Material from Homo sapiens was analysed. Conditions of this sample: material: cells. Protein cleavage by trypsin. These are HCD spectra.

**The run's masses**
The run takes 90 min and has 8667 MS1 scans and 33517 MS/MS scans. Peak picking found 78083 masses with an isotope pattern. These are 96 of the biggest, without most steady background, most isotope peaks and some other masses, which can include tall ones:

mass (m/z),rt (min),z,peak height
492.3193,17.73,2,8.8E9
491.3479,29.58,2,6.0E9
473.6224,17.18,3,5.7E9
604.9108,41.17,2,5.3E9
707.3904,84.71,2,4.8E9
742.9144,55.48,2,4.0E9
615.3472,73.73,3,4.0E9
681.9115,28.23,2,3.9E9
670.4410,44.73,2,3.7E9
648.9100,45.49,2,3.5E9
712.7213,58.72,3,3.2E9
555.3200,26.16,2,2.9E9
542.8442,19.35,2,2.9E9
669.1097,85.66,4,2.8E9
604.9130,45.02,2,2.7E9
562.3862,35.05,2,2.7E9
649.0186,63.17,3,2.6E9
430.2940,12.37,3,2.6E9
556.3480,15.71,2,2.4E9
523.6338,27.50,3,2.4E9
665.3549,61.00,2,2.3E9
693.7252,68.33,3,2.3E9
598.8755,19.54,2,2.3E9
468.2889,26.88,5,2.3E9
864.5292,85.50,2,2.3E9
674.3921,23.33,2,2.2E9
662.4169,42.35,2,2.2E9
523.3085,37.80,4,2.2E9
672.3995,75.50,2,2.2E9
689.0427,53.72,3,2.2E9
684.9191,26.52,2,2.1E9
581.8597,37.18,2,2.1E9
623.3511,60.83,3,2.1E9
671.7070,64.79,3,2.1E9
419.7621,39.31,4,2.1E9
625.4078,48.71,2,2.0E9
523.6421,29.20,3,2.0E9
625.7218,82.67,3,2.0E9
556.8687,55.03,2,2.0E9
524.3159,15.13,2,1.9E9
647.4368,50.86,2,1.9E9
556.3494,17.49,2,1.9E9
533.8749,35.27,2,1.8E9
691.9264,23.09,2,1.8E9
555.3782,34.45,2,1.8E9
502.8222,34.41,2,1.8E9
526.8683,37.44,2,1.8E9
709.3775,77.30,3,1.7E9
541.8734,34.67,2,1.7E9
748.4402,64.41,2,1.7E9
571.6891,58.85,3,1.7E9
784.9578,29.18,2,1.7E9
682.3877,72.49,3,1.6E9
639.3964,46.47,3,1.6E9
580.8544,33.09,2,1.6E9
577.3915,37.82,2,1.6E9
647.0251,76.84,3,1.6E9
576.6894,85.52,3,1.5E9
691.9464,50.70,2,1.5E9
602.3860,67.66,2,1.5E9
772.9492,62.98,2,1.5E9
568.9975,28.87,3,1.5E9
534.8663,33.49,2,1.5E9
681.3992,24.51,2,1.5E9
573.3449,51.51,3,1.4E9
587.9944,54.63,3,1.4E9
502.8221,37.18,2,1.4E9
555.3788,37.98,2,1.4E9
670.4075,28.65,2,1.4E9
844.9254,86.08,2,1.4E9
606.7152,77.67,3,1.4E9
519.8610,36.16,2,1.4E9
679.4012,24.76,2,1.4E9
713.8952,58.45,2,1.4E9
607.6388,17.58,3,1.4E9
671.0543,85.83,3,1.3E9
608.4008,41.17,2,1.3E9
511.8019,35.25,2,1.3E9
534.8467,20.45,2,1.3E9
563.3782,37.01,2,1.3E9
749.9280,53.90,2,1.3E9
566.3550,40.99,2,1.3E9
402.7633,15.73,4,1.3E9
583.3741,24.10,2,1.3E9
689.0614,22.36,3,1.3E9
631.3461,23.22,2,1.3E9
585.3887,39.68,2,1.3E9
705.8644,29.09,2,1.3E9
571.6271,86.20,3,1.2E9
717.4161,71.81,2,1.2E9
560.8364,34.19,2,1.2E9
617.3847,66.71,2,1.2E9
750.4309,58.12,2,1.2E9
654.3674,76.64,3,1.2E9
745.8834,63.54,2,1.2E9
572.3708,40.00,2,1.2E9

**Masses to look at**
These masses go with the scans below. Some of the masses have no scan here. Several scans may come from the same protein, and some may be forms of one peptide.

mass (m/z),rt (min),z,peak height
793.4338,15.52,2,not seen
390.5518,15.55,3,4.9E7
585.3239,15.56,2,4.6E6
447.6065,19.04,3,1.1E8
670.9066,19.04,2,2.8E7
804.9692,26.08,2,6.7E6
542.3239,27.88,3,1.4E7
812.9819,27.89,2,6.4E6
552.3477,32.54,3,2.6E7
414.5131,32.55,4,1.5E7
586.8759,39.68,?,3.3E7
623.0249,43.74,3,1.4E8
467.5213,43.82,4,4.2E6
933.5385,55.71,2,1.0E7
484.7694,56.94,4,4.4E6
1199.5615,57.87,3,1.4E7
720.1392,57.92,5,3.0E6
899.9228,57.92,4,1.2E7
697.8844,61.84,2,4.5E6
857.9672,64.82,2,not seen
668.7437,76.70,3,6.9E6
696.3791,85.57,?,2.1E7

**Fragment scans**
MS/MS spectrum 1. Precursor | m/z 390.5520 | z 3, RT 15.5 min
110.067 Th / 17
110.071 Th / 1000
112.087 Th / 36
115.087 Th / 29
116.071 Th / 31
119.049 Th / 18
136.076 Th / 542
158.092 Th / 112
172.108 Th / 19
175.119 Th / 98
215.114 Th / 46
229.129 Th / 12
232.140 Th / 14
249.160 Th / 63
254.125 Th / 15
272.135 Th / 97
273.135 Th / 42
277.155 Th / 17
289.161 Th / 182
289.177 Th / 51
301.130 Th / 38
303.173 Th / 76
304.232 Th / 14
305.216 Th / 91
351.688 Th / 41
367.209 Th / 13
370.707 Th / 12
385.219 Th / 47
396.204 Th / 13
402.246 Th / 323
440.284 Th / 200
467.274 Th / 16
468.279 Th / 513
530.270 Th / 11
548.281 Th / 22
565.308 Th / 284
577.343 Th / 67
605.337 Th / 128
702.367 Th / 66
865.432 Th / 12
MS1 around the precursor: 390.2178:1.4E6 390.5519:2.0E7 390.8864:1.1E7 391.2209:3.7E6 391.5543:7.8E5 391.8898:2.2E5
First choice: [TMTpro]-YHYLGGR
Est. probability: 0.99
Alternatives: -
Protein: NAD(P)H-hydrate epimerase (NAXE, Q8NCW5)
Fragment ions: imm H at 110.071, imm R-NH3 at 112.087, imm Y at 136.076, y1-NH3 at 158.092, y1 at 175.119, y2-NH3 at 215.114, y2 at 232.140, internal YL-CO at 249.160, y3-NH3 at 272.135, internal HY-CO at 273.135, internal YL at 277.155, y3 at 289.161, internal HY at 301.130, b2 2+ at 303.173, whole tag at 305.216, y6 2+ at 351.688, y4-NH3 at 385.219, y4 at 402.246, a1 at 440.284, b1 at 468.279, y5-NH3 at 548.281, y5 at 565.308, a2 at 577.343, b2 at 605.337, y6 at 702.367

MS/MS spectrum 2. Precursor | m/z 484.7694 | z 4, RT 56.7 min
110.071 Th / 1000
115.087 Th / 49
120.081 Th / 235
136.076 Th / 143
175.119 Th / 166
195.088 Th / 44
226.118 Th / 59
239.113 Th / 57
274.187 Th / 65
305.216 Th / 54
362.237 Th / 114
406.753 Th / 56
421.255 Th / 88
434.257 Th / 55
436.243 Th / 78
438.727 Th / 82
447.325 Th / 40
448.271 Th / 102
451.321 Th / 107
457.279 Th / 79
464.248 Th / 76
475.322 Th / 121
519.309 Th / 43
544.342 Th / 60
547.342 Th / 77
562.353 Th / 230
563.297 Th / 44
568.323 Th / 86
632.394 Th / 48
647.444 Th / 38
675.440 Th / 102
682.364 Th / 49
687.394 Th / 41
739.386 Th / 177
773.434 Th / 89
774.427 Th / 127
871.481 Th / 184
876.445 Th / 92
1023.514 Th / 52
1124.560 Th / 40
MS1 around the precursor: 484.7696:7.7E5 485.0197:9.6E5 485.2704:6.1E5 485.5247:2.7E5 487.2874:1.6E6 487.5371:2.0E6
First choice: [TMTpro]-GLSIHTFHGNFFVR
Est. probability: 0.99
Alternatives: -
Protein: Protein transport protein Sec24A (SEC24A, O95486)
Fragment ions: imm H at 110.071, imm F at 120.081, y1 at 175.119, internal HG at 195.088, internal HT at 239.113, y2 at 274.187, whole tag at 305.216, b1 at 362.237, b5 2+ at 406.753, y3 at 421.255, y7 2+ at 438.727, a2 at 447.325, b6-H2O 2+ at 448.271, b6 2+ at 457.279, b2 at 475.322, b3-H2O at 544.342, b3 at 562.353, y4 at 568.323, a4 at 647.444, b4 at 675.440, y5 at 682.364, y6 at 739.386, y7 at 876.445, y8 at 1023.514, y9 at 1124.560

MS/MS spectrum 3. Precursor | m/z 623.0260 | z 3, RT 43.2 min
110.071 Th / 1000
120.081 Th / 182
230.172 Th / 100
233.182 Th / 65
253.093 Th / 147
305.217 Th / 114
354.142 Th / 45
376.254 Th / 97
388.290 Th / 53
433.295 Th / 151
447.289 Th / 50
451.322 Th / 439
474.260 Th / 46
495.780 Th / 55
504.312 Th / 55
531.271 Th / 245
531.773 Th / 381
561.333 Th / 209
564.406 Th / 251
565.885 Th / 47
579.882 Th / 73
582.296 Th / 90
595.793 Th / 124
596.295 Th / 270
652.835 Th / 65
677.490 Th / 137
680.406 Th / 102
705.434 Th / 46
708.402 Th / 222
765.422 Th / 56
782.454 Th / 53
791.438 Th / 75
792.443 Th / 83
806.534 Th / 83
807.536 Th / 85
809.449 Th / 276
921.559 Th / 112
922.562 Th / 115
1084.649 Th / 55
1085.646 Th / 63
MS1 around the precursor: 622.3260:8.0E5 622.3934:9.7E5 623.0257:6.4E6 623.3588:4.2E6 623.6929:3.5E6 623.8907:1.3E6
First choice: [TMTpro]-AAGGFTHDELLK[TMTpro]
Est. probability: 0.99
Alternatives: -
Protein: Ribosomal RNA processing protein 1 homolog A (RRP1, P56182)
Fragment ions: imm H at 110.071, imm F at 120.081, internal HD at 253.093, whole tag at 305.217, internal THD at 354.142, b1 at 376.254, b2 at 447.289, y1 at 451.322, b3 at 504.312, b8 2+ at 531.271, b4 at 561.333, y2 at 564.406, b9 2+ at 595.793, y3 at 677.490, a5 at 680.406, b5 at 708.402, b6-H2O at 791.438, y4 at 806.534, y4 13C at 807.536, b6 at 809.449, y5 at 921.559, y5 13C at 922.562

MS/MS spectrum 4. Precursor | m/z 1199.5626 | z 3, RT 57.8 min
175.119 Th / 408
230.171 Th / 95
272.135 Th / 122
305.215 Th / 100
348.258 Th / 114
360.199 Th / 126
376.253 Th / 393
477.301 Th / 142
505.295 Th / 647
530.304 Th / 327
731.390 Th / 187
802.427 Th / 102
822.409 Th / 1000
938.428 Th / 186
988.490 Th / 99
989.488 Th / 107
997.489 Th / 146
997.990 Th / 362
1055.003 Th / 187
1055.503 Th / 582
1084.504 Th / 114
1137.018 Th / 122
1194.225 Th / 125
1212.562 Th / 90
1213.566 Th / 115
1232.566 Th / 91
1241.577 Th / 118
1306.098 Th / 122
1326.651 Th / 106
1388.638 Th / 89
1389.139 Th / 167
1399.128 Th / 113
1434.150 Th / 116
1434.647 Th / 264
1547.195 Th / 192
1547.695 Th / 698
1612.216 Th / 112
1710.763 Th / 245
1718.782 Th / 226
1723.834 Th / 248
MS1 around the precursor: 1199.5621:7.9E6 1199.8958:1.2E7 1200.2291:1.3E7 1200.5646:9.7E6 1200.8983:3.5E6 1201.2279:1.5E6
First choice: [TMTpro]-AEPEAGEEQAGDDRDSGGPVLQFDYEAVANR
Est. probability: 0.90
Alternatives: -
Protein: Ribosomal RNA processing protein 1 homolog A (RRP1, P56182)
Fragment ions: y1 at 175.119, y2-NH3 at 272.135, whole tag at 305.215, a1 at 348.258, y3 at 360.199, b1 at 376.253, a2 at 477.301, b2 at 505.295, y5 at 530.304, b4 at 731.390, b5 at 802.427, y7 at 822.409, b7 at 988.490, b7 13C at 989.488, y18 2+ at 997.489, y19 2+ at 1055.003, y9 at 1084.504, y10 at 1212.562, y10 13C at 1213.566

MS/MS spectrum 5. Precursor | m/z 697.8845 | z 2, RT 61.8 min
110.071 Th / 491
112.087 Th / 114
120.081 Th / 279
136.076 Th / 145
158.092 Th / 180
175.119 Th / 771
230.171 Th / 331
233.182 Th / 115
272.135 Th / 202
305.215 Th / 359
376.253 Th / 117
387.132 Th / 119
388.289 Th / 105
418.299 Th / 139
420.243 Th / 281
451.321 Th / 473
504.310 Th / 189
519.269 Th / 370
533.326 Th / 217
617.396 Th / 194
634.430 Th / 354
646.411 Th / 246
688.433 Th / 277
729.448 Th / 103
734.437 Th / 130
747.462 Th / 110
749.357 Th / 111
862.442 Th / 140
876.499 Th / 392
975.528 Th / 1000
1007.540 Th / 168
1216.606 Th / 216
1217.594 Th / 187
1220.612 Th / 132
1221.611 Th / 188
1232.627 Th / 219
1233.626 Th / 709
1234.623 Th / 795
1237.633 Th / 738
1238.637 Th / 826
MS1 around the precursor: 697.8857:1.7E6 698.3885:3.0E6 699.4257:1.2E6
First choice: [TMTpro]-DLLTEMVNR
Est. probability: 0.99
Alternatives: -
Protein: Exportin-2 (CSE1L, P55060)
Fragment ions: imm R-NH3 at 112.087, y1-NH3 at 158.092, y1 at 175.119, y2-NH3 at 272.135, whole tag at 305.215, b1 at 420.243, y4 at 519.269, b2 at 533.326, b3 at 646.411, b4-H2O at 729.448, b4 at 747.462, y6 at 749.357, y7 at 862.442, b5 at 876.499, y8 at 975.528, b6 at 1007.540

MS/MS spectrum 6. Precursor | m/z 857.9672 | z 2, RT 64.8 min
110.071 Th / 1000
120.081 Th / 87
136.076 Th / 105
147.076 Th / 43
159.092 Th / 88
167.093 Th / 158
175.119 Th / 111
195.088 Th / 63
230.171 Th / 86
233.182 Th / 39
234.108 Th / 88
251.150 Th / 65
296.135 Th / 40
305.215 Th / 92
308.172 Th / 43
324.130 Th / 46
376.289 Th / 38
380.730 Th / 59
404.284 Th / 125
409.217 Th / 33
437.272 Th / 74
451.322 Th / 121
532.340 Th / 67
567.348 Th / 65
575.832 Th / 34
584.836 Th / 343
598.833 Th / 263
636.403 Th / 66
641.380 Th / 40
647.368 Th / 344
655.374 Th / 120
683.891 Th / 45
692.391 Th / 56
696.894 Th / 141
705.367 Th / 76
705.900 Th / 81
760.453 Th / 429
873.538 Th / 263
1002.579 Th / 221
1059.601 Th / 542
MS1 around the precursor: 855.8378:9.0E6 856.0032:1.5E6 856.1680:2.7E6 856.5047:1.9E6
First choice: [TMTpro]-VQDLIEGHLTASQ
Est. probability: 0.99
Alternatives: -
Protein: Gem-associated protein 6 (GEMIN6, Q8WXD5)
Fragment ions: imm H at 110.071, y1 at 147.076, internal GH-CO at 167.093, internal GH at 195.088, y2 at 234.108, internal HL at 251.150, whole tag at 305.215, internal GHL at 308.172, internal EGH at 324.130, a1 at 376.289, b1 at 404.284, internal GHLT at 409.217, b2 at 532.340, b8 2+ at 598.833, b3 at 647.368, b9 2+ at 655.374, b10-H2O 2+ at 696.894, b10 2+ at 705.900, b4 at 760.453, b5 at 873.538, b6 at 1002.579, b7 at 1059.601

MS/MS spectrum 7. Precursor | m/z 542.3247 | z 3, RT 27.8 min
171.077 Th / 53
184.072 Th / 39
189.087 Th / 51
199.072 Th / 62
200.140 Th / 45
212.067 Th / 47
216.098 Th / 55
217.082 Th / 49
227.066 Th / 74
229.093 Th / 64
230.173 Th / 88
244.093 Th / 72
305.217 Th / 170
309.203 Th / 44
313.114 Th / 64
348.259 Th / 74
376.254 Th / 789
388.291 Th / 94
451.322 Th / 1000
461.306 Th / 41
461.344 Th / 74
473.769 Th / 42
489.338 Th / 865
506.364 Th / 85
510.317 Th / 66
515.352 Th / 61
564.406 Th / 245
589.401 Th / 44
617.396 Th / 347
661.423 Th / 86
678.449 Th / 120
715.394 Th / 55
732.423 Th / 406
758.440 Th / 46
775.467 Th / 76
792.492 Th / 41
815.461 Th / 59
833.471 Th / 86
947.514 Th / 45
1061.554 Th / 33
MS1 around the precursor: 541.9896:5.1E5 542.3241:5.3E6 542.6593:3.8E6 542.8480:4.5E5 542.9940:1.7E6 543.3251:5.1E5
First choice: [TMTpro]-AIQDTNNLK[TMTpro]
Est. probability: 0.99
Alternatives: -
Protein: Protein Njmu-R1 (C17orf75, Q9HAS0)
Fragment ions: internal DT-CO at 189.087, internal DT-H2O at 199.072, internal TN at 216.098, internal DT at 217.082, internal NN at 229.093, internal QD at 244.093, whole tag at 305.217, a1 at 348.259, b1 at 376.254, y1 at 451.322, a2 at 461.344, b2 at 489.338, y2 at 564.406, a3 at 589.401, b3 at 617.396, y3-NH3 at 661.423, y3 at 678.449, b4-NH3 at 715.394, b4 at 732.423, y4-NH3 at 775.467, y4 at 792.492, b5-H2O at 815.461, b5 at 833.471, b6 at 947.514, b7 at 1061.554

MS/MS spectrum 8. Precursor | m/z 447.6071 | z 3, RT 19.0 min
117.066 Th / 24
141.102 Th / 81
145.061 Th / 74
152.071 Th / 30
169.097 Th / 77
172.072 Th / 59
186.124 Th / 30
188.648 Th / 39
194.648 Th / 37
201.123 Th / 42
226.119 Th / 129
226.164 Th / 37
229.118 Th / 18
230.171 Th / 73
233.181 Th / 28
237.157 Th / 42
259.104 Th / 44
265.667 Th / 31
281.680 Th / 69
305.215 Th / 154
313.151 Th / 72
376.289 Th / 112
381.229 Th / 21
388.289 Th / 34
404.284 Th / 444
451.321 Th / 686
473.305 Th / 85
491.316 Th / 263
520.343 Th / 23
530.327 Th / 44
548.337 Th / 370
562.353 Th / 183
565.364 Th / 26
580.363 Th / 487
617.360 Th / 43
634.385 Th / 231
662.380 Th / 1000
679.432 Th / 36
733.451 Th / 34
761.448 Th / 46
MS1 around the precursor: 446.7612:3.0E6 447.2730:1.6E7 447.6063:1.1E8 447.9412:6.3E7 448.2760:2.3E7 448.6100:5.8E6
First choice: [TMTpro]-VSGNVEK[TMTpro]
Est. probability: 0.99
Alternatives: -
Protein: Exportin-2 (CSE1L, P55060)
Fragment ions: internal SG-CO at 117.066, internal SG at 145.061, internal GN at 172.072, internal VE-CO at 201.123, y1 2+ at 226.164, internal VE at 229.118, internal SGN at 259.104, y2-H2O 2+ at 281.680, whole tag at 305.215, a1 at 376.289, b1 at 404.284, y1 at 451.321, b2-H2O at 473.305, b2 at 491.316, a3 at 520.343, b3-H2O at 530.327, b3 at 548.337, y2-H2O at 562.353, y2 at 580.363, a4 at 634.385, b4 at 662.380, y3 at 679.432, a5 at 733.451, b5 at 761.448

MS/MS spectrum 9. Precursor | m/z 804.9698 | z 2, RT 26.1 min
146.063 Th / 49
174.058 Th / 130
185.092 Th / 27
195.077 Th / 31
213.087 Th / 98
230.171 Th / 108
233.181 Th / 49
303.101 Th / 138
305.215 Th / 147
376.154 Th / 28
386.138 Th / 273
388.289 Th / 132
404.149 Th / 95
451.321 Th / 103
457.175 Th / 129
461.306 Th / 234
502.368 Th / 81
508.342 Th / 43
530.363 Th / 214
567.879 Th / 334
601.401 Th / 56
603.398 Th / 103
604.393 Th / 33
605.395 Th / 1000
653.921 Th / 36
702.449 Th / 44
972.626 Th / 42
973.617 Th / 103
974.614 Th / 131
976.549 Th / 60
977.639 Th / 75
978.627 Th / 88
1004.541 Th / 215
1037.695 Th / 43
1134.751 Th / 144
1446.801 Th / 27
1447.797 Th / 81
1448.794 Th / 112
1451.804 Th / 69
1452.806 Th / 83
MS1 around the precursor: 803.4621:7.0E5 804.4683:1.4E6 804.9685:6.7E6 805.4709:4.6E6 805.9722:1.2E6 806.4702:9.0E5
First choice: [Acetyl]-METAPK[TMTpro]PGK[TMTpro]
Est. probability: 0.99
Alternatives: -
Protein: WD repeat-containing protein 46 (WDR46, O15213)
Fragment ions: a1 at 146.063, b1 at 174.058, b2 at 303.101, whole tag at 305.215, a3 at 376.154, b3-H2O at 386.138, b3 at 404.149, y1 at 451.321, b4-H2O at 457.175, internal PK[TMTpro]-CO at 502.368, y2 at 508.342, internal PK[TMTpro] at 530.363, y5 2+ at 567.879, internal APK[TMTpro] at 601.401, y6 2+ at 603.398, y3 at 605.395, y7 2+ at 653.921, internal TAPK[TMTpro] at 702.449, a6 at 976.549, b6 at 1004.541, y4 at 1037.695, y5 at 1134.751

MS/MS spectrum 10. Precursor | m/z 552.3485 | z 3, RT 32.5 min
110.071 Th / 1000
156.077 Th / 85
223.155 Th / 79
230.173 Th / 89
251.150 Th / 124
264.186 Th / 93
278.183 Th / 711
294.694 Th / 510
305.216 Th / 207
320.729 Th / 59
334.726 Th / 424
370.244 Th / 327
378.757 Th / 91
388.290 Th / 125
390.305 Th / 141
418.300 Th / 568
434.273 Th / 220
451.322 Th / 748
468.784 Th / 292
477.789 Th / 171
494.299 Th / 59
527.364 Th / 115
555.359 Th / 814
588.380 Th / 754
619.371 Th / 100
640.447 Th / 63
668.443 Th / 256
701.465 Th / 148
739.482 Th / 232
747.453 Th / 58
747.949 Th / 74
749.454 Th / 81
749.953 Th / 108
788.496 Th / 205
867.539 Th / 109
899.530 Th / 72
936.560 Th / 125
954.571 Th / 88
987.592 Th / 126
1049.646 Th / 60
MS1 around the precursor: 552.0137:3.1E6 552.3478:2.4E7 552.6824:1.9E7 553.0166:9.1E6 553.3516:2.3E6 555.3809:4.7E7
First choice: [TMTpro]-IHLAQSLHK[TMTpro]
Est. probability: 0.99
Alternatives: -
Protein: Exportin-2 (CSE1L, P55060)
Fragment ions: imm H at 110.071, internal HL-CO at 223.155, internal HL at 251.150, b2 2+ at 278.183, y2 2+ at 294.694, whole tag at 305.216, b3 2+ at 334.726, b4 2+ at 370.244, a1 at 390.305, b1 at 418.300, b5 2+ at 434.273, y1 at 451.322, b6-H2O 2+ at 468.784, b6 2+ at 477.789, y6 2+ at 494.299, a2 at 527.364, b2 at 555.359, y2 at 588.380, y8 2+ at 619.371, a3 at 640.447, b3 at 668.443, y3 at 701.465, b4 at 739.482, y4 at 788.496, b5 at 867.539, y5-NH3 at 899.530, b6-H2O at 936.560, b6 at 954.571, y6 at 987.592, b7-H2O at 1049.646

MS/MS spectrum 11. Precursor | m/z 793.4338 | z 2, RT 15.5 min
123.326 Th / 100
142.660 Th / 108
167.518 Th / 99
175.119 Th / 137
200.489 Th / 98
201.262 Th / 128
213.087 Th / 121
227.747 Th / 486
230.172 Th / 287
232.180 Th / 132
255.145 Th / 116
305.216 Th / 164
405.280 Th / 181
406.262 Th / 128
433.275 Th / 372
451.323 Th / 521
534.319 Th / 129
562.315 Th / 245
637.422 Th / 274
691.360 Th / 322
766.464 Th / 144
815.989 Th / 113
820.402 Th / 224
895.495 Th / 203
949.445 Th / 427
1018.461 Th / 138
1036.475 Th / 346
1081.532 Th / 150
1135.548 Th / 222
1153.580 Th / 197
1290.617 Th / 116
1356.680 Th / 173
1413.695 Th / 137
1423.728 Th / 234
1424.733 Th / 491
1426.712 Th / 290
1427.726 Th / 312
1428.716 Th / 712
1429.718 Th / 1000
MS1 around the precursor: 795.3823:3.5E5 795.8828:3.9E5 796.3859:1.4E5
First choice: [TMTpro]-QEEEESVK[TMTpro]
Est. probability: 0.99
Alternatives: -
Protein: YTH domain-containing family protein 2 (YTHDF2, Q9Y5A9)
Fragment ions: whole tag at 305.216, a1 at 405.280, b1 at 433.275, y1 at 451.323, a2 at 534.319, b2 at 562.315, y3 at 637.422, b3 at 691.360, y4 at 766.464, b4 at 820.402, b5 at 949.445, b6-H2O at 1018.461, b6 at 1036.475, b7 at 1135.548, y7 at 1153.580

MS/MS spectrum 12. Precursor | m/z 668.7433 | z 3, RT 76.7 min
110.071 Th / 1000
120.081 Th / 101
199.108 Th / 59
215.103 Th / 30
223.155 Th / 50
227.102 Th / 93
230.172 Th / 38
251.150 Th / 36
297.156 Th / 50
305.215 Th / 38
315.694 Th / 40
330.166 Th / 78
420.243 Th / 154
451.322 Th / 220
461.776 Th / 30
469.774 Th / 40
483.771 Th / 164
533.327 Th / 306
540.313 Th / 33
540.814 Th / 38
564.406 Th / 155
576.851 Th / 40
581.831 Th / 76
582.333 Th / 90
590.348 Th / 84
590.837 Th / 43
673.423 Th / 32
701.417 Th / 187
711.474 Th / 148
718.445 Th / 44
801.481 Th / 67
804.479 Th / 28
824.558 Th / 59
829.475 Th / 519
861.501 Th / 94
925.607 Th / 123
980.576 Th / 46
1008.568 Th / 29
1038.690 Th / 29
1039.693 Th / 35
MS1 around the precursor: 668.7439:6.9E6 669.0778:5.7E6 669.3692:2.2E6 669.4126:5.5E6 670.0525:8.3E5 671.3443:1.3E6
First choice: [TMTpro]-DIPAQHITLFLK[TMTpro]
Est. probability: 0.99
Alternatives: -
Protein: Nucleolar protein 11 (NOL11, Q9H8H0)
Fragment ions: imm H at 110.071, imm F at 120.081, internal HI-CO at 223.155, internal HI at 251.150, internal PAQ at 297.156, whole tag at 305.215, b1 at 420.243, y1 at 451.322, b6 2+ at 483.771, b2 at 533.327, b7 2+ at 540.313, b7 2+ 13C at 540.814, y2 at 564.406, b8-H2O 2+ at 581.831, b8-H2O 2+ 13C at 582.333, b8 2+ at 590.837, a4 at 673.423, b4 at 701.417, y3 at 711.474, a5 at 801.481, y4 at 824.558, b5 at 829.475, y5 at 925.607, y6 at 1038.690, y6 13C at 1039.693

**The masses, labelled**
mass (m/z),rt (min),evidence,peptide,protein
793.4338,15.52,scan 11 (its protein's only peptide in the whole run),[TMTpro]-QEEEESVK[TMTpro],YTHDF2 (rests on one peptide)
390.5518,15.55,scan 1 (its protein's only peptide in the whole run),[TMTpro]-YHYLGGR,NAXE (rests on one peptide)
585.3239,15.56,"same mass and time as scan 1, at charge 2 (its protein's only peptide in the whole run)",[TMTpro]-YHYLGGR,NAXE (rests on one peptide)
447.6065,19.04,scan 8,[TMTpro]-VSGNVEK[TMTpro],CSE1L
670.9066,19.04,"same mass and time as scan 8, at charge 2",[TMTpro]-VSGNVEK[TMTpro],CSE1L
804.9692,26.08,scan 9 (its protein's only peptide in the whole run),[Acetyl]-METAPK[TMTpro]PGK[TMTpro],WDR46 (rests on one peptide)
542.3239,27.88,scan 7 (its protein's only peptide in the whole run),[TMTpro]-AIQDTNNLK[TMTpro],C17orf75 (rests on one peptide)
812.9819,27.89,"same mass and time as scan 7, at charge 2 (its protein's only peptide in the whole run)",[TMTpro]-AIQDTNNLK[TMTpro],C17orf75 (rests on one peptide)
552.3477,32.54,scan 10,[TMTpro]-IHLAQSLHK[TMTpro],CSE1L
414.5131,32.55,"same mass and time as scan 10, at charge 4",[TMTpro]-IHLAQSLHK[TMTpro],CSE1L
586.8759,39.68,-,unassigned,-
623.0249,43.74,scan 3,[TMTpro]-AAGGFTHDELLK[TMTpro],RRP1
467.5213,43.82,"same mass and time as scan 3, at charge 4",[TMTpro]-AAGGFTHDELLK[TMTpro],RRP1
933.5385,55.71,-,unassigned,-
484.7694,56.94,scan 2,[TMTpro]-GLSIHTFHGNFFVR,SEC24A
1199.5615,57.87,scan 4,[TMTpro]-AEPEAGEEQAGDDRDSGGPVLQFDYEAVANR,RRP1
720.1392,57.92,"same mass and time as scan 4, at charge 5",[TMTpro]-AEPEAGEEQAGDDRDSGGPVLQFDYEAVANR,RRP1
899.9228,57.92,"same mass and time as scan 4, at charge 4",[TMTpro]-AEPEAGEEQAGDDRDSGGPVLQFDYEAVANR,RRP1
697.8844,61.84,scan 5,[TMTpro]-DLLTEMVNR,CSE1L
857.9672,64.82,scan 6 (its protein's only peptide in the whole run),[TMTpro]-VQDLIEGHLTASQ,GEMIN6 (rests on one peptide)
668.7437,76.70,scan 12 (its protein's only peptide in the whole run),[TMTpro]-DIPAQHITLFLK[TMTpro],NOL11 (rests on one peptide)
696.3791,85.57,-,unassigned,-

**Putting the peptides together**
- Scans 3 and 4: 2 peptides of Ribosomal RNA processing protein 1 homolog A (RRP1, P56182). These scans cover residues 43-54 and 276-306 of its 461 residues.
- Scans 5, 8 and 10: 3 peptides of Exportin-2 (CSE1L, P55060). These scans cover residues 129-137, 833-839 and 926-934 of its 971 residues.